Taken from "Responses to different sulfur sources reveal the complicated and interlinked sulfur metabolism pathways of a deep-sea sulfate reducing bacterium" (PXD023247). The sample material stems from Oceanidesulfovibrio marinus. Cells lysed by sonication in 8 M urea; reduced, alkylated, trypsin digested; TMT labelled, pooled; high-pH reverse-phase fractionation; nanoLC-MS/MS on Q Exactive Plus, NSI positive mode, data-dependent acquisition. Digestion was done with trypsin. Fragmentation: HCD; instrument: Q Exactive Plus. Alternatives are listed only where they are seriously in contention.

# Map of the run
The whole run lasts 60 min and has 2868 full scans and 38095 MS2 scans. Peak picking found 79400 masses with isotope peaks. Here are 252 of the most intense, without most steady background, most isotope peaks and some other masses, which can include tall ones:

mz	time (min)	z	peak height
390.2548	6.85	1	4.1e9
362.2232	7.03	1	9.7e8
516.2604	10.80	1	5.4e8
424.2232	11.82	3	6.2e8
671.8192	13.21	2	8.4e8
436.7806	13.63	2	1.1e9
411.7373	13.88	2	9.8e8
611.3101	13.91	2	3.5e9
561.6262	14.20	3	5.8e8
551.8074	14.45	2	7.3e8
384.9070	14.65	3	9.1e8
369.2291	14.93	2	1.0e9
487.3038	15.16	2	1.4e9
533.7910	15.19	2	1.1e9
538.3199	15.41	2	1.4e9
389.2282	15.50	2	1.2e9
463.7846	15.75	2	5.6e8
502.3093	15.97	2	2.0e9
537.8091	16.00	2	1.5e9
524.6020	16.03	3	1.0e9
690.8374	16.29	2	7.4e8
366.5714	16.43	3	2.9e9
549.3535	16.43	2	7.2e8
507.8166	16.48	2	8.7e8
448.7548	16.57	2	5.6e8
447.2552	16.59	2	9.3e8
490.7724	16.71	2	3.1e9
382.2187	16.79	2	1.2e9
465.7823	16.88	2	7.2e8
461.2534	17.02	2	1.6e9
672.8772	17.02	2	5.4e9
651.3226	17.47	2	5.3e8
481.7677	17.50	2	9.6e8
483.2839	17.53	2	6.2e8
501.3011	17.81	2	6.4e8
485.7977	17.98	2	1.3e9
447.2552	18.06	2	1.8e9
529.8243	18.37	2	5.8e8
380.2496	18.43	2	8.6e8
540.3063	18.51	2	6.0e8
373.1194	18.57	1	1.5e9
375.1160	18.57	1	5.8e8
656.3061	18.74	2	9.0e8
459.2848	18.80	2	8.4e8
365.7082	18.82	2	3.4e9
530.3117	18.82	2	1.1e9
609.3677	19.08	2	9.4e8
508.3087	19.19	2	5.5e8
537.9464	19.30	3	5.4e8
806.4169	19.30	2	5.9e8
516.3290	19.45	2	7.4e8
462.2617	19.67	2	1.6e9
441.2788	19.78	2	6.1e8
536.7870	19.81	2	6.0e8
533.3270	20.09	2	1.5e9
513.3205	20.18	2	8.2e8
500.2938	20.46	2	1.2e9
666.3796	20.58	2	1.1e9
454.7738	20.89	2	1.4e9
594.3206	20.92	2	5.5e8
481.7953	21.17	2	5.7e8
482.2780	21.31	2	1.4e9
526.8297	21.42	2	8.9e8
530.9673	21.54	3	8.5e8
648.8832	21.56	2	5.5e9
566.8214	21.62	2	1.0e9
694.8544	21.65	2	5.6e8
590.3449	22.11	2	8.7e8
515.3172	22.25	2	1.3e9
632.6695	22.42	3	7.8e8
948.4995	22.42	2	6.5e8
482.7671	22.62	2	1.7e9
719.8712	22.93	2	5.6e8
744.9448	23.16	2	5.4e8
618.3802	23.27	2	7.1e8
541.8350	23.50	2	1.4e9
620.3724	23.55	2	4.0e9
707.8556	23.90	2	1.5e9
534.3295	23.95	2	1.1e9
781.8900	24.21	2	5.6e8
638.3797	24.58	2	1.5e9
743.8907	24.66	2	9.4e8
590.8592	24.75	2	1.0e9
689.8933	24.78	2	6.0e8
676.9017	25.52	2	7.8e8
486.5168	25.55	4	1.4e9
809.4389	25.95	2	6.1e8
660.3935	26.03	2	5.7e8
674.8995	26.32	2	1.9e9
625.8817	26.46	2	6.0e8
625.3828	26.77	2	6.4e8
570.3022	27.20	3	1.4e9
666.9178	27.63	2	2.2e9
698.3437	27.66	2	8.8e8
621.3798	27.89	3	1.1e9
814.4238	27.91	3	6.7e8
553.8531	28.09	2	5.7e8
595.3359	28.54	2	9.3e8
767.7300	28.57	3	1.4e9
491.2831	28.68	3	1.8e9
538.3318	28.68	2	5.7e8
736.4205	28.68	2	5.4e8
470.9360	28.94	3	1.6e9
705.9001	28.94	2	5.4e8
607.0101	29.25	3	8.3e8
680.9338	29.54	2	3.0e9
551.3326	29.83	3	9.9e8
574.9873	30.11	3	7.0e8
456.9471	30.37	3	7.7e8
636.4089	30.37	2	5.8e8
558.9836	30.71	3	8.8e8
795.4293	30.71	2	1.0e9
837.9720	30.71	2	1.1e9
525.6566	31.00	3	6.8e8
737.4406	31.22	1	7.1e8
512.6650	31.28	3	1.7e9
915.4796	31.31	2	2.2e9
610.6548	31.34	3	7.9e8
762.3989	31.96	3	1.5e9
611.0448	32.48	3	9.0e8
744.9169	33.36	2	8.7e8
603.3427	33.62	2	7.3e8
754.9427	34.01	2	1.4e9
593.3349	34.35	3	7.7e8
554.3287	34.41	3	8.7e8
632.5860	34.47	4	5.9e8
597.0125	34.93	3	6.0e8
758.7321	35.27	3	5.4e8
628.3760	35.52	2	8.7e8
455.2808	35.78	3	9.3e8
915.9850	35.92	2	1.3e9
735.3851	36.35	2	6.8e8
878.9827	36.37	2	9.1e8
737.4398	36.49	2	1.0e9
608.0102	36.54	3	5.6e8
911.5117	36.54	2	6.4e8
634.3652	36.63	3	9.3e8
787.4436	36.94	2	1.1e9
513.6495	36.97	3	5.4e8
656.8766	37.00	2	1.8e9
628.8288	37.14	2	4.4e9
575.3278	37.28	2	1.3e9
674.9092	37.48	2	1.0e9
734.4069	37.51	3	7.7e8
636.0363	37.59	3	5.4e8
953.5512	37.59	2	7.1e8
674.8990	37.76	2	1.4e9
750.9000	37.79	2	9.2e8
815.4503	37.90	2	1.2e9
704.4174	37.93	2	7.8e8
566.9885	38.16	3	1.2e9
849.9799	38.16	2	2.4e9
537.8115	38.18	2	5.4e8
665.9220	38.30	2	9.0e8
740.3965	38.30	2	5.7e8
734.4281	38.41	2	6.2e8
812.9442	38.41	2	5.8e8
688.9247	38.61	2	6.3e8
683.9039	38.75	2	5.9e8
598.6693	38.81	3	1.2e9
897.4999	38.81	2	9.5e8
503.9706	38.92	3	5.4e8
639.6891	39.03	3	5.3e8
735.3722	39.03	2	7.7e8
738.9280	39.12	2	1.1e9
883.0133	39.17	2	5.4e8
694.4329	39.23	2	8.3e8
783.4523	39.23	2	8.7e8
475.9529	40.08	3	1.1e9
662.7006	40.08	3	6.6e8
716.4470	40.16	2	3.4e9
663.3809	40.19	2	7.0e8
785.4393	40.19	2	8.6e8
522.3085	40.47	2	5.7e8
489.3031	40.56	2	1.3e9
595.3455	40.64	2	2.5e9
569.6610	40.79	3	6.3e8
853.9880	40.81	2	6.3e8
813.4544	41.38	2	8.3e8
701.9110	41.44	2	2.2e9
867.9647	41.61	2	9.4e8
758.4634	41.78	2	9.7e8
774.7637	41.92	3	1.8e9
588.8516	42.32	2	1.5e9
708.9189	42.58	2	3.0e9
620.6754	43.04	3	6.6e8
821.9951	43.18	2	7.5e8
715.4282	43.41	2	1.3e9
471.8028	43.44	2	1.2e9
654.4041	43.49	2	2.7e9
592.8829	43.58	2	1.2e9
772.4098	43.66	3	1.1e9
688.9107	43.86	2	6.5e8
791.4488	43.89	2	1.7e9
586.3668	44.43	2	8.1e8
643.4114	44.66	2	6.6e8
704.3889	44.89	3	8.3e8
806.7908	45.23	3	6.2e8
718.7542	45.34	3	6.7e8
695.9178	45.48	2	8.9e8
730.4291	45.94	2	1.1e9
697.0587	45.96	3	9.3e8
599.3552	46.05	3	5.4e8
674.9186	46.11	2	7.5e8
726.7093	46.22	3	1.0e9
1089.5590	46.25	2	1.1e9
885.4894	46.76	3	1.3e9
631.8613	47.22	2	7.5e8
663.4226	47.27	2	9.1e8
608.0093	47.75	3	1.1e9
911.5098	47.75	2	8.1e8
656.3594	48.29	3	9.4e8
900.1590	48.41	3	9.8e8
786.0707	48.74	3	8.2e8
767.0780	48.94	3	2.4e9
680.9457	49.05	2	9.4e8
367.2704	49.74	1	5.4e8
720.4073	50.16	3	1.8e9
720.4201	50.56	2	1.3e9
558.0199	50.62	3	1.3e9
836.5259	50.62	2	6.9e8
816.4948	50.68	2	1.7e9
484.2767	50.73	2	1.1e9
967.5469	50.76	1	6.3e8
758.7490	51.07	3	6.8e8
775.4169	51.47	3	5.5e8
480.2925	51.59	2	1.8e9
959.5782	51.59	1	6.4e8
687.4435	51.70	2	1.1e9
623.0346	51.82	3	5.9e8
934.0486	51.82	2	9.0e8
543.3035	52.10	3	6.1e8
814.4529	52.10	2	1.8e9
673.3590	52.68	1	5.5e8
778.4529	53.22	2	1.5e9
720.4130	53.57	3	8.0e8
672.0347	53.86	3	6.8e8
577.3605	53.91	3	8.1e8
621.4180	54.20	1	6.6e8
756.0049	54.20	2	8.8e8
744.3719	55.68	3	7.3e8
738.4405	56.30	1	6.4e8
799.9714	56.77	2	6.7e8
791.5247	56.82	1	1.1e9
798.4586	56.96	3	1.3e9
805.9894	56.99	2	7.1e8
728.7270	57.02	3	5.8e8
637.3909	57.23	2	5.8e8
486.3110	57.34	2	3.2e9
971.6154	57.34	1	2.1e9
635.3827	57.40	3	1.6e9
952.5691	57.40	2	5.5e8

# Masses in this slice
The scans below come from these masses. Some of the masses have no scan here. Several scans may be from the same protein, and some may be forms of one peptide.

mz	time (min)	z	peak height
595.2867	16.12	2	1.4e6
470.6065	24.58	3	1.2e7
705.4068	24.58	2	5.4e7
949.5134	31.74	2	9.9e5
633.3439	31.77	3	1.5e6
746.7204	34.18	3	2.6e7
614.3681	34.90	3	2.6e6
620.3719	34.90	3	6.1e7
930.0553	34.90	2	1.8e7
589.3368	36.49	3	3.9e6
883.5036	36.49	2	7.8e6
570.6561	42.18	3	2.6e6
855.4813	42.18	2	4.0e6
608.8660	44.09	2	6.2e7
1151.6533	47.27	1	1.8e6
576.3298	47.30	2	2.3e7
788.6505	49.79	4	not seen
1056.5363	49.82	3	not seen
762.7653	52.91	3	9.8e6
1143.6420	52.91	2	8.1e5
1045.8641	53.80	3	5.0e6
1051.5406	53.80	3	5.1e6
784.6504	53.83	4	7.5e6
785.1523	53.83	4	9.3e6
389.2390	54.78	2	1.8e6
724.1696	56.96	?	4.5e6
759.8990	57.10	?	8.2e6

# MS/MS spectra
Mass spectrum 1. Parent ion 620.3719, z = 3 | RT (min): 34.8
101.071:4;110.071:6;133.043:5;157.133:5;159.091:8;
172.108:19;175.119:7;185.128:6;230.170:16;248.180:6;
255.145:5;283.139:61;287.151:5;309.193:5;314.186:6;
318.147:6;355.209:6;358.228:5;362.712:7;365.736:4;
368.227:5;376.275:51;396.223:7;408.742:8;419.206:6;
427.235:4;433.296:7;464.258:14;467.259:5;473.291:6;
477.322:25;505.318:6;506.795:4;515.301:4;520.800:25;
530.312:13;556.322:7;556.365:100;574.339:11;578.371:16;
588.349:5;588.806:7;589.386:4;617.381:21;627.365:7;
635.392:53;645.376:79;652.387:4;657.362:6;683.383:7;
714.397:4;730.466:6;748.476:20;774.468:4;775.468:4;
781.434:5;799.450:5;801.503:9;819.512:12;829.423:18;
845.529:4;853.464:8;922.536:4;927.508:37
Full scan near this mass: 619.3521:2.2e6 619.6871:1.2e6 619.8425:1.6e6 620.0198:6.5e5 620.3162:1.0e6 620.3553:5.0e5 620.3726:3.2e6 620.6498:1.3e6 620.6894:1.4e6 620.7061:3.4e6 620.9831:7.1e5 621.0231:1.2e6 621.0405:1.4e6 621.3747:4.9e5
Fragment ions:
101.071 → imm Q
157.133 → internal IA-28
185.128 → internal IA
230.170 → cleaved tag
283.139 → internal PGQ
309.193 → y4-18^2+
365.736 → y5-18^2+
376.275 → y1
396.223 → internal PGQI
467.259 → internal PGQIA
473.291 → b3
477.322 → y2
574.339 → b4
578.371 → y3
617.381 → y4-18
627.365 → b5-18
635.392 → y4
645.376 → b5
730.466 → y5-18
748.476 → y5
781.434 → b7-18
799.450 → b7
801.503 → y6-18
819.512 → y6
927.508 → b8
Peptide call: [TMT6plex]-GSVTAPGQIALGTTK[TMT6plex], probability 99%

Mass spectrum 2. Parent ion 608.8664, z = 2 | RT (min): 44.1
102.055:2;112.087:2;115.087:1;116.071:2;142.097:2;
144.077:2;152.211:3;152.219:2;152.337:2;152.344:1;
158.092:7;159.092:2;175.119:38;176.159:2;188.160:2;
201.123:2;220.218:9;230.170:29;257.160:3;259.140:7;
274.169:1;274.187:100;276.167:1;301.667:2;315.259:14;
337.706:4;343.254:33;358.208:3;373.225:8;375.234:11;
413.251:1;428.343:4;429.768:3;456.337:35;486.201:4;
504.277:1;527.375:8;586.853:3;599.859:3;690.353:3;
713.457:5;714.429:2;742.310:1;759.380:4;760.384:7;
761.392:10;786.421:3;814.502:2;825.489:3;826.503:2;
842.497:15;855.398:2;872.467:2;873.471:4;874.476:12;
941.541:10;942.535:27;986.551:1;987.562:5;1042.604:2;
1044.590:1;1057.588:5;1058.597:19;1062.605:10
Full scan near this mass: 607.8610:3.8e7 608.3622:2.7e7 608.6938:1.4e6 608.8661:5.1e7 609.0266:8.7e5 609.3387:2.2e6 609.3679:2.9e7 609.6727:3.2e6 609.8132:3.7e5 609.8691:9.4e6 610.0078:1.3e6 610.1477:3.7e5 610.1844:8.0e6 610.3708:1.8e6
Fragment ions:
102.055 → imm E
112.087 → imm R-17
158.092 → y1-17
159.092 → imm W
175.119 → y1
201.123 → internal VT
230.170 → cleaved tag
259.140 → y2-17
276.167 → y2
315.259 → a1
343.254 → b1
358.208 → y3-17
375.234 → y3
428.343 → a2
456.337 → b2
504.277 → y4
527.375 → b3
599.859 → p-18^2+
690.353 → y5
713.457 → b4
761.392 → y6
814.502 → a5
842.497 → b5
874.476 → y7
1042.604 → b7
Peptide call: [TMT6plex]-LIAWEVTR, probability 99%

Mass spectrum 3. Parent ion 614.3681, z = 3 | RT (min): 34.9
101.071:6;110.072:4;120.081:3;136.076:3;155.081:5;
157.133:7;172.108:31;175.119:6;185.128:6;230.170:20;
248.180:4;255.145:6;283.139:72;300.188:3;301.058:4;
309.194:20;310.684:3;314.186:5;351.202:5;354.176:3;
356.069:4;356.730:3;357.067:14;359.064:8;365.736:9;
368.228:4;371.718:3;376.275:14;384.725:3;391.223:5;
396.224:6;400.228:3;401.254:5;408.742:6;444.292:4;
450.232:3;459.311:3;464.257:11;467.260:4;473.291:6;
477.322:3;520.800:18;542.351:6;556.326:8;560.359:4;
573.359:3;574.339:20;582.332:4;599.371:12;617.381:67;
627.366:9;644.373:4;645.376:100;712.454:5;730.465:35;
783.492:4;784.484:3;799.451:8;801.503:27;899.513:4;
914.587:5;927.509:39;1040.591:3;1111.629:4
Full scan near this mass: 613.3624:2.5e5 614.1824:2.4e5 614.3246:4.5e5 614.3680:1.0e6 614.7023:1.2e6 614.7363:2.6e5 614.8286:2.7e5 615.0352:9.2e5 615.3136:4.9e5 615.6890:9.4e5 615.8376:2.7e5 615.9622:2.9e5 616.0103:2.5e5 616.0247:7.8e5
Relative to scan 1, the neutral mass is about 18.01 Da lighter. Recurring here: scan 1's b3, b4, b5, b7, b8, y1 and y2. Shifted by that mass: scan 1's y3 to 560.359, y4 to 617.381, y5 to 730.465, y6 to 801.503.
Fragment ions:
101.071 → imm Q
155.081 → internal PG
157.133 → internal IA-28
185.128 → internal IA
230.170 → cleaved tag
283.139 → internal PGQ
300.188 → y4-18^2+
309.194 → y4^2+
354.176 → internal APGQ
356.730 → y5-18^2+
365.736 → y5^2+
376.275 → y1
396.224 → internal PGQI
401.254 → y6^2+
459.311 → y2-18
467.260 → internal PGQIA
473.291 → b3
477.322 → y2
542.351 → y3-18
556.326 → b4-18
560.359 → y3
574.339 → b4
599.371 → y4-18
617.381 → y4
627.366 → b5-18
645.376 → b5
712.454 → y5-18
730.465 → y5
783.492 → y6-18
799.451 → b7
801.503 → y6
899.513 → a8
914.587 → y7
927.509 → b8
1040.591 → b9
1111.629 → b10
Peptide call: [TMT6plex]-GSVTAPGQIALGT[Dehydrated]TK[TMT6plex], probability 75% or [TMT6plex]-GSVTAPGQIALGTT[Dehydrated]K[TMT6plex], probability 15%
These differ only in where the modification sits.

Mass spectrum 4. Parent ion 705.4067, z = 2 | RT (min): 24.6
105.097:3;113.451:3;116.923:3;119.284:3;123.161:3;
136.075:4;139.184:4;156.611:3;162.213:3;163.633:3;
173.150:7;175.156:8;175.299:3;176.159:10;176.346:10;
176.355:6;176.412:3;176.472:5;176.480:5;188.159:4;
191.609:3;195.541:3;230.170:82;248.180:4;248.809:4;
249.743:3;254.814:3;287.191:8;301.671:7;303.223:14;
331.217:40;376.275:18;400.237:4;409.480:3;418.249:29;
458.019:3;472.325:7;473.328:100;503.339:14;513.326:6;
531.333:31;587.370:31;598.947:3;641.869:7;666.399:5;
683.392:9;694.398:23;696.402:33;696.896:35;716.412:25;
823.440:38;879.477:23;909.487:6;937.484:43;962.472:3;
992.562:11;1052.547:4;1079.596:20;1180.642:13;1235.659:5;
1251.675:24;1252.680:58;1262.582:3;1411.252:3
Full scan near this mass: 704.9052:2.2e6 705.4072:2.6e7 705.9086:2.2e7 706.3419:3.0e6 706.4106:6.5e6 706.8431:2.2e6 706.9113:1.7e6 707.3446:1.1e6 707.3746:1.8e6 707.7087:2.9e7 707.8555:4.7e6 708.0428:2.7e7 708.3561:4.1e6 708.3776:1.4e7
Fragment ions:
136.075 → imm Y
230.170 → cleaved tag
303.223 → a1
331.217 → b1
376.275 → y1
400.237 → b2-18
418.249 → b2
473.328 → y2
503.339 → a3
513.326 → b3-18
531.333 → b3
587.370 → y3
666.399 → a4
694.398 → b4
696.402 → p-18^2+
696.896 → p-17^2+
716.412 → y4
823.440 → b5
879.477 → y5
909.487 → a6
937.484 → b6
992.562 → y6
1079.596 → y7
Peptide call: [TMT6plex]-TSLYENPK[TMT6plex], probability 99%

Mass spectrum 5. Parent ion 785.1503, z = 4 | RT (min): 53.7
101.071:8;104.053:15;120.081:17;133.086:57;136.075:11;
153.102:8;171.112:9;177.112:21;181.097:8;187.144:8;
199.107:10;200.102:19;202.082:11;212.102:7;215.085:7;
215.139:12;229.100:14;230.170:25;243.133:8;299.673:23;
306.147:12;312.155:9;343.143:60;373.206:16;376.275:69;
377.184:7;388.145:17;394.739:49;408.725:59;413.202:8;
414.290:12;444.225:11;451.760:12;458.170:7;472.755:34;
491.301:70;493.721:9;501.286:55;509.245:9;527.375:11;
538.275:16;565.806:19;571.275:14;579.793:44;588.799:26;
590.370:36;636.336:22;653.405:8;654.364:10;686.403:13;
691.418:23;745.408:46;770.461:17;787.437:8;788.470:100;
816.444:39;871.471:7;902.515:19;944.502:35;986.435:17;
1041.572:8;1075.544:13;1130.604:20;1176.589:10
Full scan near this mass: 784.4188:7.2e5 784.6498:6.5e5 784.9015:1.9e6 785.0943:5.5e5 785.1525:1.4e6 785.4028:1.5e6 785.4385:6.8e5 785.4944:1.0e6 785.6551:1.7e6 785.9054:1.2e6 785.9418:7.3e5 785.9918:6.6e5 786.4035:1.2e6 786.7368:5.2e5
Fragment ions:
101.071 → imm Q
104.053 → imm M
120.081 → imm F
171.112 → internal PT-28
181.097 → internal PT-18
187.144 → internal TL-28
199.107 → internal PT
200.102 → internal AQ
202.082 → internal NS
212.102 → internal NP
215.139 → internal TL
229.100 → internal PM
230.170 → cleaved tag
243.133 → internal LE
343.143 → internal PMN
376.275 → y1
388.145 → internal NSAD
394.739 → y5^2+
413.202 → internal PTVD
444.225 → internal PFAQ
451.760 → y6^2+
458.170 → internal DPMN
491.301 → y2
501.286 → b3
565.806 → y8^2+
590.370 → y3
691.418 → y4
745.408 → b5
770.461 → y5-18
788.470 → y5
816.444 → b6
902.515 → y6
944.502 → b7
1075.544 → b8
1130.604 → y8
1176.589 → b9
Peptide call: [TMT6plex]-EAAPFAQMTLESINSADPMNPTVDK[TMT6plex] as its M+2 isotope, probability 90% or [TMT6plex]-EAAPFAQMTLESIN[Deamidated]SADPMNPTVDK[TMT6plex] as its M+1 isotope, probability 5%
A deamidated peptide is hard to tell from a heavier isotope of the unmodified one.

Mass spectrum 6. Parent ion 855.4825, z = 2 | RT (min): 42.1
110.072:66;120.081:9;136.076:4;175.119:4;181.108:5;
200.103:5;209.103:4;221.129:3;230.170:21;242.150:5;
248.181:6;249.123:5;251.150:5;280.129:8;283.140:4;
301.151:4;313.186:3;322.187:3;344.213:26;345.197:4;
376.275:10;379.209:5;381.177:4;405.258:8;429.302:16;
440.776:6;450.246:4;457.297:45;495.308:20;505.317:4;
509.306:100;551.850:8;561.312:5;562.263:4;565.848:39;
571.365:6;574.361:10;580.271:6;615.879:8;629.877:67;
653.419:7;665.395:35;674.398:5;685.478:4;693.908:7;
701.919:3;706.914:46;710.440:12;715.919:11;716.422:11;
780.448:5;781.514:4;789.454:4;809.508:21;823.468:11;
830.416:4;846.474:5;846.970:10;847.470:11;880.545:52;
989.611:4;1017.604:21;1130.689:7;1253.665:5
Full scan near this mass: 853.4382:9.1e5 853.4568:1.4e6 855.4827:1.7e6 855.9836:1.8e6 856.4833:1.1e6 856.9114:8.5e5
Fragment ions:
110.072 → imm H
120.081 → imm F
181.108 → internal AH-28
200.103 → internal QA
209.103 → internal AH
221.129 → internal TF-28
230.170 → cleaved tag
242.150 → internal IQ
249.123 → internal TF
251.150 → internal HI
280.129 → y2
283.140 → internal QAT-18
301.151 → internal QAT
313.186 → internal IQA
322.187 → internal AHI
344.213 → b1
379.209 → internal HIQ
381.177 → y3
429.302 → a2
450.246 → internal AHIQ
457.297 → b2
509.306 → b8^2+
561.312 → internal PVGVAH
562.263 → y5-18
565.848 → b9^2+
580.271 → y5
629.877 → b10^2+
653.419 → b4
665.395 → b11^2+
706.914 → b12-18^2+
710.440 → b5
715.919 → b12^2+
716.422 → b12^2+ M+1
780.448 → b13-18^2+
781.514 → a6
789.454 → b13^2+
809.508 → b6
830.416 → y7
846.474 → p-18^2+
846.970 → p-17^2+
847.470 → p-17^2+ M+1
880.545 → b7
989.611 → a8
1017.604 → b8
1130.689 → b9
1253.665 → y12
Peptide call: [TMT6plex]-NIPVGVAHIQATFN, probability 99%

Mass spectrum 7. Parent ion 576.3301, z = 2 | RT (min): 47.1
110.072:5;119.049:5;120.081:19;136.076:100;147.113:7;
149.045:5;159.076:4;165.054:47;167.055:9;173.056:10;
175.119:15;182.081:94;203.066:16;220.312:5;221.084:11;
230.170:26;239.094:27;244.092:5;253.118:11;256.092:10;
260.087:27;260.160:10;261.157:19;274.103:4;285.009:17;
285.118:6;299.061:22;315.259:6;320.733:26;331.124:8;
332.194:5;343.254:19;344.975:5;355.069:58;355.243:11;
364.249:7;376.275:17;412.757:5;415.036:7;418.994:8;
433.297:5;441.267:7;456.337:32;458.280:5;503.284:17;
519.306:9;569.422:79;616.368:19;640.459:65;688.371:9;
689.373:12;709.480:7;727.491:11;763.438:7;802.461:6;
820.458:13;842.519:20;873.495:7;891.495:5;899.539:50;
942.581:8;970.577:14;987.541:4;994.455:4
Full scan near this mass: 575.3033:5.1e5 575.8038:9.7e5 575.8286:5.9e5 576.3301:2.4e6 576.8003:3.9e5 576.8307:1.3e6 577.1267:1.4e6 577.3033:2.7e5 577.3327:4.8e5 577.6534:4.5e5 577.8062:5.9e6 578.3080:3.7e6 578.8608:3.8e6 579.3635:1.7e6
Fragment ions:
136.076 → imm Y
159.076 → internal AS
173.056 → internal DG
182.081 → y1
203.066 → internal SD
230.170 → cleaved tag
244.092 → internal DGA
253.118 → y2
256.092 → internal ASD-18
260.087 → internal SDG
274.103 → internal ASD
315.259 → a1
331.124 → internal ASDG
343.254 → b1
456.337 → b2
569.422 → b3
640.459 → b4
709.480 → b5-18
727.491 → b5
842.519 → b6
899.539 → b7
942.581 → a8
970.577 → b8
Peptide call: [TMT6plex]-ILLASDGAY, probability 99%

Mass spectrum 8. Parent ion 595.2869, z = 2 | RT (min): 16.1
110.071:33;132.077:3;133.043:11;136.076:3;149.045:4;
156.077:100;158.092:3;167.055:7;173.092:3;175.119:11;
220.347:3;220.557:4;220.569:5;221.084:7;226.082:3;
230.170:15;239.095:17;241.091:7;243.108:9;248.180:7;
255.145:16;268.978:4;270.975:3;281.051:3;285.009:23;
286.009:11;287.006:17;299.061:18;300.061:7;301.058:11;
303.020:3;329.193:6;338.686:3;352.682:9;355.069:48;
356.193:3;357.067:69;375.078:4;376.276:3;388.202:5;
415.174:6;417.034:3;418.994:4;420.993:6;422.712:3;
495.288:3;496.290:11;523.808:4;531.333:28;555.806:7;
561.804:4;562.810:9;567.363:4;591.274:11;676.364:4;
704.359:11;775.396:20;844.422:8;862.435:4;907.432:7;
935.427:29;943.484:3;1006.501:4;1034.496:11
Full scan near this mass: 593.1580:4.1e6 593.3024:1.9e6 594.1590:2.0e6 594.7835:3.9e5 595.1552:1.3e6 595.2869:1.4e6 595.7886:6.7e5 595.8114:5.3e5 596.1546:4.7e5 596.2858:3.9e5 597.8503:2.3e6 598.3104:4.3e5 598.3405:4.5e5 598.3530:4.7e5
Fragment ions:
110.071 → imm H
133.043 → imm C(cam)
156.077 → y1
230.170 → cleaved tag
255.145 → y2
415.174 → y3
591.274 → b3
676.364 → a4
704.359 → b4
775.396 → b5
907.432 → a6
935.427 → b6
1006.501 → a7
1034.496 → b7
Peptide call: [TMT6plex]-SC[Carbamidomethyl]NLAC[Carbamidomethyl]VH, probability 98%

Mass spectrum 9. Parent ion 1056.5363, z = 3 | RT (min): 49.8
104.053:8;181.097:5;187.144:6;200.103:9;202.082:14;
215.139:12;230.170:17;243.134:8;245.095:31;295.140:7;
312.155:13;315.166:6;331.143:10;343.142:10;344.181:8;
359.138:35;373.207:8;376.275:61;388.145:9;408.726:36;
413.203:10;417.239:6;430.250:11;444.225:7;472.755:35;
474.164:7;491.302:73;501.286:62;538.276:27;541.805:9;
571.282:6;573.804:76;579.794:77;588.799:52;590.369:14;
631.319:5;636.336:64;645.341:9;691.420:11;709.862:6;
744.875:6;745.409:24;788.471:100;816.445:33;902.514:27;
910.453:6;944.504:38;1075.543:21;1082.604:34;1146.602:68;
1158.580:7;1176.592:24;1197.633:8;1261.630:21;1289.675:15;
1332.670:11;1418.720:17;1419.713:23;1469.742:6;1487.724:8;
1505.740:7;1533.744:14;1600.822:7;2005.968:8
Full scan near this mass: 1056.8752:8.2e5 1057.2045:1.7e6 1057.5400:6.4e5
Fragment ions:
104.053 → imm M
187.144 → internal TL-28
200.103 → internal AQ
202.082 → internal NS
215.139 → internal TL
230.170 → cleaved tag
243.134 → internal LE
315.166 → internal SIN
331.143 → internal AQM
344.181 → internal TLE
359.138 → internal M[Oxidation]NP
376.275 → y1
388.145 → internal NSAD
413.203 → internal PTVD
430.250 → b2
444.225 → internal PFAQ
491.302 → y2
501.286 → b3
590.369 → y3
691.420 → y4
745.409 → b5
788.471 → y5
816.445 → b6
902.514 → y6
944.504 → b7
1075.543 → b8
1158.580 → b9-18
1176.592 → b9
1289.675 → b10
1418.720 → b11
1419.713 → b11 M+1
1505.740 → b12
1600.822 → b13-18
2005.968 → b17
Peptide call: [TMT6plex]-EAAPFAQMTLESINSADP[Oxidation]M[Oxidation]NPTVDK[TMT6plex], probability 85%

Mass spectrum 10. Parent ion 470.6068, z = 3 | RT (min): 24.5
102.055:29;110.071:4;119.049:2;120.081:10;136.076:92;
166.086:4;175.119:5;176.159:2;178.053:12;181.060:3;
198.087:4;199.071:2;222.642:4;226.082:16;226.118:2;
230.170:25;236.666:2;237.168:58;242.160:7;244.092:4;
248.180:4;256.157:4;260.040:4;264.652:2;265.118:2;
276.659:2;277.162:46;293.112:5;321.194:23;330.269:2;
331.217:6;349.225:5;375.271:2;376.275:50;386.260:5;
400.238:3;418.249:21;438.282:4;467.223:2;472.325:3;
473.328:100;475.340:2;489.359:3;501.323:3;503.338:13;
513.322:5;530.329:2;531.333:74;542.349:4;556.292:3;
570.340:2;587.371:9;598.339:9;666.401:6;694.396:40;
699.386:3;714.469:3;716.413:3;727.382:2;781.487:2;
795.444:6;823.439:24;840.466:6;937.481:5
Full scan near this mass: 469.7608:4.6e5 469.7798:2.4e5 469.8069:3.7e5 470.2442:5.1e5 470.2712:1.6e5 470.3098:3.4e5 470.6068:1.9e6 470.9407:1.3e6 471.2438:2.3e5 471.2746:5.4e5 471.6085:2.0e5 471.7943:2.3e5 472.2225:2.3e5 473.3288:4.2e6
Same neutral mass as scan 4, at another charge and at about the same time. Recurring here: scan 4's b3, b4, b5, b6, y1, y2, y3 and y4.
Fragment ions:
102.055 → imm E
136.076 → imm Y
226.082 → internal EN-18
230.170 → cleaved tag
237.168 → y2^2+
244.092 → internal EN
265.118 → internal YE-28
293.112 → internal YE
331.217 → b1
376.275 → y1
400.238 → b2-18
418.249 → b2
473.328 → y2
503.338 → a3
513.322 → b3-18
531.333 → b3
570.340 → y3-17
587.371 → y3
666.401 → a4
694.396 → b4
699.386 → y4-17
716.413 → y4
795.444 → a5
823.439 → b5
937.481 → b6
Peptide call: [TMT6plex]-TSLYENPK[TMT6plex], probability 99%

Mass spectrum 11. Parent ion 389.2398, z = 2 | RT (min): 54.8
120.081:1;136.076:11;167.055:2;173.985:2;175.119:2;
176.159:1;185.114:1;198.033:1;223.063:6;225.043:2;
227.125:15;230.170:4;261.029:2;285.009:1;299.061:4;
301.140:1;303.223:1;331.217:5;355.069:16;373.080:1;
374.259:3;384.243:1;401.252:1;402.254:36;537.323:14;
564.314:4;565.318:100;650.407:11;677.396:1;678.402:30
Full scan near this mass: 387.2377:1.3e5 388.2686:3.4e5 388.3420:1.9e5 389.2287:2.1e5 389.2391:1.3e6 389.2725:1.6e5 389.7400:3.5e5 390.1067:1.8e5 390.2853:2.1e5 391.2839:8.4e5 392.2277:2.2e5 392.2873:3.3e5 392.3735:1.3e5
Fragment ions: no ion series assigned
Peptide call: unassigned

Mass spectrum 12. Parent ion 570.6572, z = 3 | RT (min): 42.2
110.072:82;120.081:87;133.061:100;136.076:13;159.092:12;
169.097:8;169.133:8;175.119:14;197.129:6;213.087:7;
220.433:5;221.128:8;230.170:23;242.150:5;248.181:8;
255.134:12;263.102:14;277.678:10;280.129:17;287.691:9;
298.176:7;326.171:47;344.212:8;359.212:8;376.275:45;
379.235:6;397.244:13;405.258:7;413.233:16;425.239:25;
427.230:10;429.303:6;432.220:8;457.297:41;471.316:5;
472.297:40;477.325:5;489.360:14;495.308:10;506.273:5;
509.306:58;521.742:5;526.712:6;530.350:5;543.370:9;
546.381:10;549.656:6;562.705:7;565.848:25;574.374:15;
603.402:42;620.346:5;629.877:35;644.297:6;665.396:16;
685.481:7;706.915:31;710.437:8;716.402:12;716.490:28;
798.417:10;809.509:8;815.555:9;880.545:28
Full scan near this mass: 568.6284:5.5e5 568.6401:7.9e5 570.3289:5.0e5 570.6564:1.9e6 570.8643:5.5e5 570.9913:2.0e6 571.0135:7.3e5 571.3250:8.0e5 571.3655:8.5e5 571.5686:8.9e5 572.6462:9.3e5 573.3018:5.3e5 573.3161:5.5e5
Same neutral mass as scan 6, at another charge and at about the same time. The peaks in common include scan 6's b5, b6, b7, b8^2+, b9^2+, b10^2+, b11^2+ and y2.
Fragment ions:
110.072 → imm H
120.081 → imm F
133.061 → y1
169.133 → internal PV-28
197.129 → internal PV
230.170 → cleaved tag
242.150 → internal IQ
263.102 → y2-17
280.129 → y2
344.212 → b1
429.303 → a2
457.297 → b2
509.306 → b8^2+
565.848 → b9^2+
629.877 → b10^2+
665.396 → b11^2+
706.915 → b12-18^2+
710.437 → b5
809.509 → b6
880.545 → b7
Peptide call: [TMT6plex]-NIPVGVAHIQATFN, probability 99%

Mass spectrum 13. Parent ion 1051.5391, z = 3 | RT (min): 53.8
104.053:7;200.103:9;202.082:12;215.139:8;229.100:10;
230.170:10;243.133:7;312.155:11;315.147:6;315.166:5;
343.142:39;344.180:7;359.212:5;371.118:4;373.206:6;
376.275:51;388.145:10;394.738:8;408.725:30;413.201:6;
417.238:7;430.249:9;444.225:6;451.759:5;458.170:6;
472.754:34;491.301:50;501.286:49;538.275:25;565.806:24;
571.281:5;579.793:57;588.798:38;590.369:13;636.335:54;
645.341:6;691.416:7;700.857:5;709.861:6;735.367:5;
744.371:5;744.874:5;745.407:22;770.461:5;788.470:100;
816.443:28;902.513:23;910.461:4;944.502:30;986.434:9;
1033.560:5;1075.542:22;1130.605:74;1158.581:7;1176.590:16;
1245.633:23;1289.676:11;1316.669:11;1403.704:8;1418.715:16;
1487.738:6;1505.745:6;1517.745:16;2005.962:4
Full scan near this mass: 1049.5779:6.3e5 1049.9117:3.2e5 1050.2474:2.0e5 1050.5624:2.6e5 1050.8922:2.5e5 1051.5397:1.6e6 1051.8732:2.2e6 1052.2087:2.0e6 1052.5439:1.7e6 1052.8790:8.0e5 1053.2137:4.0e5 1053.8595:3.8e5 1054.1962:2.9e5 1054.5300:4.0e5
Fragment ions:
104.053 → imm M
200.103 → internal AQ
202.082 → internal NS
215.139 → internal TL
230.170 → cleaved tag
243.133 → internal LE
315.166 → internal SIN
344.180 → internal TLE
359.212 → b1
376.275 → y1
388.145 → internal NSAD
394.738 → y5^2+
413.201 → internal PTVD
430.249 → b2
444.225 → internal PFAQ
451.759 → y6^2+
491.301 → y2
501.286 → b3
590.369 → y3
691.416 → y4
745.407 → b5
770.461 → y5-18
788.470 → y5
816.443 → b6
902.513 → y6
944.502 → b7
1075.542 → b8
1158.581 → b9-18
1176.590 → b9
1289.676 → b10
1418.715 → b11
1487.738 → b12-18
1505.745 → b12
2005.962 → b17
Peptide call: [TMT6plex]-EAAPFAQMTLESINSADPM[Oxidation]NPTVDK[TMT6plex] as its M+1 isotope, probability 80% or [TMT6plex]-EAAPFAQMTLESINSADP[Oxidation]MNPTVDK[TMT6plex] as its M+1 isotope, probability 5%
These differ only in where the modification sits.

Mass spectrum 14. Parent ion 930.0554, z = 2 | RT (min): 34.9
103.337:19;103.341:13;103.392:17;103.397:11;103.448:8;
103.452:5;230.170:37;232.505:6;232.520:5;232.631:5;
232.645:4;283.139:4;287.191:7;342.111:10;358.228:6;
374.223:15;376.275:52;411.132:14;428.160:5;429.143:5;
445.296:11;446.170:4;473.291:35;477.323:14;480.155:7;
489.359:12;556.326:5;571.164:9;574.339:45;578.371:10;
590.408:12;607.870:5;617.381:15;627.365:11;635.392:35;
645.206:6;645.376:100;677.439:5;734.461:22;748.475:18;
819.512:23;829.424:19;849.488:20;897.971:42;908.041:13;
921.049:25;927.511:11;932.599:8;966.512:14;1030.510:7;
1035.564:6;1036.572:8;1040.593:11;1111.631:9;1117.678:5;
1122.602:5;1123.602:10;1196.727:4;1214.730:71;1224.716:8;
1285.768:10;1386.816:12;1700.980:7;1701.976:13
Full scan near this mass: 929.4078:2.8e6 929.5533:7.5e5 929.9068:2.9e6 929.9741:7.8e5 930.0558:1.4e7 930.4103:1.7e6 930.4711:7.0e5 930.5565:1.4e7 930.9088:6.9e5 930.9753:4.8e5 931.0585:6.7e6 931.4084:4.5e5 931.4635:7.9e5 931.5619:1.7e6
Same neutral mass as scan 1, in a different charge state and at about the same time. Recurring here: scan 1's b5, b8, y1, y2, y3, y4, y5 and y6.
Fragment ions:
230.170 → cleaved tag
283.139 → internal PGQ
287.191 → b1
374.223 → b2
376.275 → y1
445.296 → a3
473.291 → b3
477.323 → y2
556.326 → b4-18
574.339 → b4
578.371 → y3
607.870 → y10^2+
617.381 → y4-18
627.365 → b5-18
635.392 → y4
645.376 → b5
748.475 → y5
819.512 → y6
921.049 → p-18^2+
927.511 → b8
932.599 → y7
1040.593 → b9
1111.631 → b10
1117.678 → y9
1196.727 → y10-18
1214.730 → y10
1224.716 → b11
1285.768 → y11
1386.816 → y12
Peptide call: [TMT6plex]-GSVTAPGQIALGTTK[TMT6plex], probability 99%

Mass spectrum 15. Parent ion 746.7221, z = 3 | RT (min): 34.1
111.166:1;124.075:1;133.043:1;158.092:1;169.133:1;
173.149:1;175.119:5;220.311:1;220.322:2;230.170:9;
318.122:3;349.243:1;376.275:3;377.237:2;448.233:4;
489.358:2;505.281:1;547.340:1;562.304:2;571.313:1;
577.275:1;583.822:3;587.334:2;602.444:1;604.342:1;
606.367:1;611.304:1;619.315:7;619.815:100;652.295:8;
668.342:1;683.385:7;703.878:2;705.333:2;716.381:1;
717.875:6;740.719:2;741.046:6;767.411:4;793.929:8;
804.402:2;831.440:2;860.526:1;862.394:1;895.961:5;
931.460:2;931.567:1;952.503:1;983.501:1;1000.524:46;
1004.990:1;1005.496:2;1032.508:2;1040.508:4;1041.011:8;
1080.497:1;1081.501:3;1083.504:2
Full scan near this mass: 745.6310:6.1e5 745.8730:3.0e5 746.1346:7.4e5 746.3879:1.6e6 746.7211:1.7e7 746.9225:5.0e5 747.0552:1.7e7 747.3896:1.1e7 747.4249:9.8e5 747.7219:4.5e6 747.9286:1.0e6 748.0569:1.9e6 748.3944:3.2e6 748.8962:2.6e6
Fragment ions:
133.043 → imm C(cam)
158.092 → y1-17
175.119 → y1
230.170 → cleaved tag
318.122 → y2-17
349.243 → a1
377.237 → b1
448.233 → y3
505.281 → b4^2+
562.304 → b5^2+
577.275 → y4
587.334 → internal DK[TMT6plex]N
611.304 → b6-17^2+
619.815 → b6^2+
652.295 → b3
668.342 → b7^2+
705.333 → y5
717.875 → b8^2+
740.719 → p-18^3+
741.046 → p-17^3+
767.411 → b9^2+
793.929 → y11^2+
804.402 → y6
831.440 → b10^2+
895.961 → b11^2+
931.460 → y13^2+
952.503 → b12^2+
983.501 → y8-17
1000.524 → y8
1032.508 → b13^2+
Peptide call: [TMT6plex]-FC[Carbamidomethyl]DK[TMT6plex]NDPVVQELC[Carbamidomethyl]R, probability 99%

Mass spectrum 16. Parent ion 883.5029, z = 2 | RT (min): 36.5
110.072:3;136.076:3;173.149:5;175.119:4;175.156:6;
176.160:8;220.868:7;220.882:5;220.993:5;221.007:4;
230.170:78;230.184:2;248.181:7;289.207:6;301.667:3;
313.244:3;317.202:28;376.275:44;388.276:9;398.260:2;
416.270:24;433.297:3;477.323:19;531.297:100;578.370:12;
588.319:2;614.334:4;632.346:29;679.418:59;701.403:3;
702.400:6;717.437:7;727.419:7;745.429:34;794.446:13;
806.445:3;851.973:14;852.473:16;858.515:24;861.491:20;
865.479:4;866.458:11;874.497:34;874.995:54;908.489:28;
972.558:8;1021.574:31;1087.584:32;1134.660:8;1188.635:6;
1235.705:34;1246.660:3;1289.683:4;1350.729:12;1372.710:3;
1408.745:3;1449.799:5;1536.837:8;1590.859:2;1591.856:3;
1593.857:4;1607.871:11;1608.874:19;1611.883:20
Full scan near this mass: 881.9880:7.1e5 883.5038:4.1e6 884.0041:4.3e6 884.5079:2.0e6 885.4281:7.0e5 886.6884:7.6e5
Fragment ions:
230.170 → cleaved tag
289.207 → a1
317.202 → b1
376.275 → y1
388.276 → a2
398.260 → b2-18
416.270 → b2
477.323 → y2
531.297 → b3
578.370 → y3
614.334 → b4-18
632.346 → b4
679.418 → y4
717.437 → a5
727.419 → b5-18
745.429 → b5
794.446 → y5
858.515 → b6
874.497 → p-18^2+
874.995 → p-17^2+
908.489 → y6
972.558 → b7
1021.574 → y7
1087.584 → b8
1134.660 → y8
1188.635 → b9
1235.705 → y9
1289.683 → b10
1350.729 → y10
1372.710 → b11-18
1449.799 → y11
Peptide call: [TMT6plex]-SVDTILNDTTTK[TMT6plex], probability 99%

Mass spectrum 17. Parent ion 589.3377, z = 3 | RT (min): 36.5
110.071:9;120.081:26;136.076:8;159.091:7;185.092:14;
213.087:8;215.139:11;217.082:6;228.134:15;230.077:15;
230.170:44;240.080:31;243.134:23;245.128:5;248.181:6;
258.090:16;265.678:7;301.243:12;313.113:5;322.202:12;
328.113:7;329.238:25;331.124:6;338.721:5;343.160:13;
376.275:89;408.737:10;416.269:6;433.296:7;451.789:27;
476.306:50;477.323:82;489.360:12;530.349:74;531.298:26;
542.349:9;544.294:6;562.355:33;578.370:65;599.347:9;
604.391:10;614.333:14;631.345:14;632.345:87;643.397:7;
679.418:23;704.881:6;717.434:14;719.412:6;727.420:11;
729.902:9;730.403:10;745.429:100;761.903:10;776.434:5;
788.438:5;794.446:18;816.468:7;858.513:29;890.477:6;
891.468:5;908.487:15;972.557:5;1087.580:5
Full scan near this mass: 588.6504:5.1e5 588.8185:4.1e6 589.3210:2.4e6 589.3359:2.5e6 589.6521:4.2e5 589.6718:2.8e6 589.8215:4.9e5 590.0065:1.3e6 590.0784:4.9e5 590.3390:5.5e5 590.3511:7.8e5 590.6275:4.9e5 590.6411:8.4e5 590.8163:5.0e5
The same neutral mass as scan 16, at another charge and at about the same time. Shared peaks include scan 16's b7, b8, y1, y2, y3, y4, y5 and y6.
Fragment ions:
215.139 → internal TI
217.082 → internal DT
228.134 → internal LN
230.077 → internal ND
230.170 → cleaved tag
313.113 → internal NDT-18
331.124 → internal NDT
343.160 → internal LND
376.275 → y1
416.269 → b2
477.323 → y2
531.298 → b3
578.370 → y3
614.333 → b4-18
632.345 → b4
679.418 → y4
717.434 → a5
727.420 → b5-18
745.429 → b5
776.434 → y5-18
794.446 → y5
858.513 → b6
890.477 → y6-18
891.468 → y6-17
908.487 → y6
972.557 → b7
1087.580 → b8
Peptide call: [TMT6plex]-SVDTILNDTTTK[TMT6plex], probability 98%

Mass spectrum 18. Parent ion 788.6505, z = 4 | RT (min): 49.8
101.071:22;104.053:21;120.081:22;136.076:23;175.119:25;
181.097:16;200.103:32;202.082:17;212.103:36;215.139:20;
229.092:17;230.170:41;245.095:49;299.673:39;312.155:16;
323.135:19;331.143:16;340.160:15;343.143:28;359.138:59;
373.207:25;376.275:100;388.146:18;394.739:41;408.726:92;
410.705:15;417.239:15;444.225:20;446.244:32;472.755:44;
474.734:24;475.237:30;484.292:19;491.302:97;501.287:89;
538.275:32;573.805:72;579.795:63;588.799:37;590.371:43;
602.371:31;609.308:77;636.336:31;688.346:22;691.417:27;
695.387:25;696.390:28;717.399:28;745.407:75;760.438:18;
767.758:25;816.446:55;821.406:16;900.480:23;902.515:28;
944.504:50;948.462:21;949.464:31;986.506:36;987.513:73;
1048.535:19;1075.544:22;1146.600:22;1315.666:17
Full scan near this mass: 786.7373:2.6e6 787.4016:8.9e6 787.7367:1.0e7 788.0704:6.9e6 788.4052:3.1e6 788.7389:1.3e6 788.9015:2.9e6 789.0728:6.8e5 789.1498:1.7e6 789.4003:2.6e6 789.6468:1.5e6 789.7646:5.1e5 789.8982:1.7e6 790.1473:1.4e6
Relative to scan 9, the neutral mass is about 16.01 Da lighter. Recurring here: that scan's b6, b7, b8, y1, y2, y3, y4 and y6.
Fragment ions:
101.071 → imm Q
104.053 → imm M
120.081 → imm F
230.170 → cleaved tag
331.143 → internal AQM
359.138 → internal PM[Oxidation]N
376.275 → y1
388.146 → internal NSAD
394.739 → y5^2+
444.225 → internal PFAQ
491.302 → y2
501.287 → b3
573.805 → y8^2+
590.371 → y3
691.417 → y4
745.407 → b5
816.446 → b6
902.515 → y6
944.504 → b7
1075.544 → b8
1146.600 → y8
Peptide call: [TMT6plex]-EAAPFAQMTLESINSADPM[Oxidation]NPTVDK[TMT6plex], probability 99%
Likely also present: [TMT6plex]-TDYPNQVNNVSGFPYIFR [z=3] - y1 175.119, b2 446.244, b3 609.308, y5 695.387, b6 948.462, y8 986.506

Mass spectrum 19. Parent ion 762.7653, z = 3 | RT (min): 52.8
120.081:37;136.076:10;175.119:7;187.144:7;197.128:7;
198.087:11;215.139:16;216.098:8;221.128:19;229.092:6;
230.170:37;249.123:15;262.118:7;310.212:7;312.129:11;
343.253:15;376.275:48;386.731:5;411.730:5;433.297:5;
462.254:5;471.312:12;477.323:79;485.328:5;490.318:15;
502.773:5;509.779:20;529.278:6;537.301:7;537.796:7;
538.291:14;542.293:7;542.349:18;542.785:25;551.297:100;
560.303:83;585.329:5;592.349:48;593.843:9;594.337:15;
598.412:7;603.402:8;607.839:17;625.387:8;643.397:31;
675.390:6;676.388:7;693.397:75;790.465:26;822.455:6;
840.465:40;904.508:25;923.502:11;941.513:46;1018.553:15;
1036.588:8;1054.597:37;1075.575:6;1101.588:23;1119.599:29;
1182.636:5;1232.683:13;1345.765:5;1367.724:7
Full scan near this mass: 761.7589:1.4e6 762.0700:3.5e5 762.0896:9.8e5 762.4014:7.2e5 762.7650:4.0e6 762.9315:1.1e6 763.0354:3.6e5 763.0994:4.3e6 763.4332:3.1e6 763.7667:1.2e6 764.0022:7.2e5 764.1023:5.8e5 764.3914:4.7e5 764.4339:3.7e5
Fragment ions:
120.081 → imm F
187.144 → internal TI-28
197.128 → internal TI-18
198.087 → internal NT-18
215.139 → internal TI
216.098 → internal NT
221.128 → internal TF-28
229.092 → internal NN
230.170 → cleaved tag
249.123 → internal TF
262.118 → internal FN
343.253 → b1
376.275 → y1
411.730 → y5-18^2+
462.254 → y6-18^2+
471.312 → b2
477.323 → y2
542.349 → b3
592.349 → y3
625.387 → b4-18
643.397 → b4
675.390 → y4-18
693.397 → y4
790.465 → b5
840.465 → y5
904.508 → b6
923.502 → y6-18
941.513 → y6
1018.553 → b7
1036.588 → y7-18
1054.597 → y7
1101.588 → b8-18
1119.599 → b8
1232.683 → b9
1345.765 → b10
Peptide call: [TMT6plex]-IQATFNNTIITFTDTK[TMT6plex], probability 99%

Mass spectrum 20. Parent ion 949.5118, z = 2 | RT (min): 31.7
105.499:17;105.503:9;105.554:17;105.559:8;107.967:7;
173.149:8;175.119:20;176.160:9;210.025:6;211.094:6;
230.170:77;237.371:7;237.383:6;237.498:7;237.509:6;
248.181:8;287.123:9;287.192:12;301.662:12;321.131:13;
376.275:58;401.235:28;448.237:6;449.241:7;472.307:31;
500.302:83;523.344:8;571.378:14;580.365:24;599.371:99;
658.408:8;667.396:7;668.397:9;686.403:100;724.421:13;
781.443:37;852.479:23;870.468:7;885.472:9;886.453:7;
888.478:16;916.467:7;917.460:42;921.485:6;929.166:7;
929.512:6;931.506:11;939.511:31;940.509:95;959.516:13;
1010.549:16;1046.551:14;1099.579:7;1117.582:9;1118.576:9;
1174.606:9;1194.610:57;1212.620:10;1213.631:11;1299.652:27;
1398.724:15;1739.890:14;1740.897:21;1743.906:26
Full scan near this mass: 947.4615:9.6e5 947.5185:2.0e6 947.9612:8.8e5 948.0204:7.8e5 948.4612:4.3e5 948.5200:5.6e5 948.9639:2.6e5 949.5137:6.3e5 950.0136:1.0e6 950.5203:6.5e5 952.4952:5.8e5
Fragment ions:
230.170 → cleaved tag
287.192 → b1
376.275 → y1
401.235 → b2
472.307 → a3
500.302 → b3
523.344 → y2
571.378 → a4
580.365 → y3
599.371 → b4
658.408 → a5
667.396 → y4
668.397 → b5-18
686.403 → b5
724.421 → y5
781.443 → y6
852.479 → y7
870.468 → b6-18
888.478 → b6
939.511 → y8
940.509 → p-18^2+
959.516 → b7
1010.549 → y9
1046.551 → b8
1099.579 → b9-18
1117.582 → b9
1118.576 → b9 M+1
1174.606 → b10
1194.610 → y10-18
1212.620 → y10
1213.631 → y10 M+1
1299.652 → y11
1398.724 → y12
Peptide call: [TMT6plex]-GNVVSW[Oxidation]ASAGGSGFK[TMT6plex], probability 90%

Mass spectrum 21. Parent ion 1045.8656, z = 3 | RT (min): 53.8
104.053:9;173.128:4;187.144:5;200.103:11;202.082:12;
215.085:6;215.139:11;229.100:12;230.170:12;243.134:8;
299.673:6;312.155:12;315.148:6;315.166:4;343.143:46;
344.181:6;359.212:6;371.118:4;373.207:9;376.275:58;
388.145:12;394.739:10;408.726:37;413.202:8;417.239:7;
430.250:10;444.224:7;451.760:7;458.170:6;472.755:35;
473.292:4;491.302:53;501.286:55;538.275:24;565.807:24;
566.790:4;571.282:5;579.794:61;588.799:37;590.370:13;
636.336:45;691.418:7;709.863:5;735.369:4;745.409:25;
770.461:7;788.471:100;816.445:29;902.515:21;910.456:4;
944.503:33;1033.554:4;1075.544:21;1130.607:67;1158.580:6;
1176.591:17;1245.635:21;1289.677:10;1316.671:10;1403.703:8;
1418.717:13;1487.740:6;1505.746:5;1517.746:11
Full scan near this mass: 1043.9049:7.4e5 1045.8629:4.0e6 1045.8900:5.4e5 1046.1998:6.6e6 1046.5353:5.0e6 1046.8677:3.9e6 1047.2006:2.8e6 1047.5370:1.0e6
Relative to scan 18, this peptide measures about 16.00 Da lighter. The peaks in common include scan 18's b7, b8, y1, y2, y3, y4, y5^2+ and y6. Shifted by that mass, divided by the ion's charge: that scan's y8 to 1130.607, y8^2+ to 565.807.
Fragment ions:
104.053 → imm M
187.144 → internal TL-28
200.103 → internal AQ
202.082 → internal NS
215.139 → internal TL
229.100 → internal PM
230.170 → cleaved tag
243.134 → internal LE
315.166 → internal SIN
343.143 → internal PMN
344.181 → internal TLE
359.212 → b1
376.275 → y1
388.145 → internal NSAD
394.739 → y5^2+
413.202 → internal PTVD
430.250 → b2
444.224 → internal PFAQ
451.760 → y6^2+
458.170 → internal DPMN
473.292 → a3
491.302 → y2
501.286 → b3
565.807 → y8^2+
590.370 → y3
691.418 → y4
745.409 → b5
770.461 → y5-18
788.471 → y5
816.445 → b6
902.515 → y6
944.503 → b7
1033.554 → y7
1075.544 → b8
1130.607 → y8
1158.580 → b9-18
1176.591 → b9
1245.635 → y9
1289.677 → b10
1316.671 → y10
1403.703 → y11
1418.717 → b11
1487.740 → b12-18
1505.746 → b12
1517.746 → y12
Peptide call: [TMT6plex]-EAAPFAQMTLESINSADPMNPTVDK[TMT6plex], probability 99%

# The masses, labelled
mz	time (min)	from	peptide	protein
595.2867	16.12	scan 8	[TMT6plex]-SC[Carbamidomethyl]NLAC[Carbamidomethyl]VH	ahbD
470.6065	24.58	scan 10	[TMT6plex]-TSLYENPK[TMT6plex]	Sugar ABC transporter substrate-binding protein (A0ABX6NKW4)
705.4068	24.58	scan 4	[TMT6plex]-TSLYENPK[TMT6plex]	Sugar ABC transporter substrate-binding protein (A0ABX6NKW4)
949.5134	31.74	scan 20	[TMT6plex]-GNVVSW[Oxidation]ASAGGSGFK[TMT6plex]	rpsK
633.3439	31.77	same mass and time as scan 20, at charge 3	[TMT6plex]-GNVVSW[Oxidation]ASAGGSGFK[TMT6plex]	rpsK
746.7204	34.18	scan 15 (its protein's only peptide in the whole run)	[TMT6plex]-FC[Carbamidomethyl]DK[TMT6plex]NDPVVQELC[Carbamidomethyl]R	HDOD domain-containing protein (A0ABX6NF85) (rests on one peptide)
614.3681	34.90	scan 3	[TMT6plex]-GSVTAPGQIALGT[Dehydrated]TK[TMT6plex] (site uncertain)	PPM-type phosphatase domain-containing protein (A0ABX6NHG9)
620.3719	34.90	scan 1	[TMT6plex]-GSVTAPGQIALGTTK[TMT6plex]	PPM-type phosphatase domain-containing protein (A0ABX6NHG9)
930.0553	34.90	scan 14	[TMT6plex]-GSVTAPGQIALGTTK[TMT6plex]	PPM-type phosphatase domain-containing protein (A0ABX6NHG9)
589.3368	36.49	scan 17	[TMT6plex]-SVDTILNDTTTK[TMT6plex]	PPM-type phosphatase domain-containing protein (A0ABX6NHG9)
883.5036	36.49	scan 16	[TMT6plex]-SVDTILNDTTTK[TMT6plex]	PPM-type phosphatase domain-containing protein (A0ABX6NHG9)
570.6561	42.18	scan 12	[TMT6plex]-NIPVGVAHIQATFN	rpsK
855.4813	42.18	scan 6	[TMT6plex]-NIPVGVAHIQATFN	rpsK
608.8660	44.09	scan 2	[TMT6plex]-LIAWEVTR	ahbD
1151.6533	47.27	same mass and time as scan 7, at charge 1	[TMT6plex]-ILLASDGAY	PPM-type phosphatase domain-containing protein (A0ABX6NHG9)
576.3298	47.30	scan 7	[TMT6plex]-ILLASDGAY	PPM-type phosphatase domain-containing protein (A0ABX6NHG9)
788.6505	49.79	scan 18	[TMT6plex]-EAAPFAQMTLESINSADPM[Oxidation]NPTVDK[TMT6plex]	Sugar ABC transporter substrate-binding protein (A0ABX6NKW4)
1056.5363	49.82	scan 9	[TMT6plex]-EAAPFAQMTLESINSADP[Oxidation]M[Oxidation]NPTVDK[TMT6plex]	Sugar ABC transporter substrate-binding protein (A0ABX6NKW4)
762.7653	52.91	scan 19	[TMT6plex]-IQATFNNTIITFTDTK[TMT6plex]	rpsK
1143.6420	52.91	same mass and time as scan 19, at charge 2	[TMT6plex]-IQATFNNTIITFTDTK[TMT6plex]	rpsK
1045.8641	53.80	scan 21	[TMT6plex]-EAAPFAQMTLESINSADPMNPTVDK[TMT6plex]	Sugar ABC transporter substrate-binding protein (A0ABX6NKW4)
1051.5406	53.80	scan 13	[TMT6plex]-EAAPFAQMTLESINSADPM[Oxidation]NPTVDK[TMT6plex] as its M+1 isotope (site uncertain)	Sugar ABC transporter substrate-binding protein (A0ABX6NKW4)
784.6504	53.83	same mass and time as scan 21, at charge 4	[TMT6plex]-EAAPFAQMTLESINSADPMNPTVDK[TMT6plex]	Sugar ABC transporter substrate-binding protein (A0ABX6NKW4)
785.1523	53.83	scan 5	[TMT6plex]-EAAPFAQMTLESINSADPMNPTVDK[TMT6plex] as its M+2 isotope	Sugar ABC transporter substrate-binding protein (A0ABX6NKW4)
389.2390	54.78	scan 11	unknown	-
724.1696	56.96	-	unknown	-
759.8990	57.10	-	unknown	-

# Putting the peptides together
- Scans 1, 3, 7, 14, 16 and 17: 3 peptides of PPM-type phosphatase domain-containing protein (E8L03_11380, A0ABX6NHG9). These scans cover residues 24-38, 214-222 and 293-304 of its 361 residues.
- Scans 2 and 8: 2 peptides of Heme b synthase (ahbD, A0A6P1ZKC5). These scans cover residues 56-71 of its 402 residues.
- Scans 4, 5, 9, 10, 13, 18 and 21: 2 peptides of Sugar ABC transporter substrate-binding protein (E8L03_11650, A0ABX6NKW4). These scans cover residues 335-342 and 345-369 of its 426 residues.
- Scans 6, 12, 19 and 20: 3 peptides of Small ribosomal subunit protein uS11 (rpsK, A0A6P1ZCP9). These scans cover residues 15-53 of its 129 residues.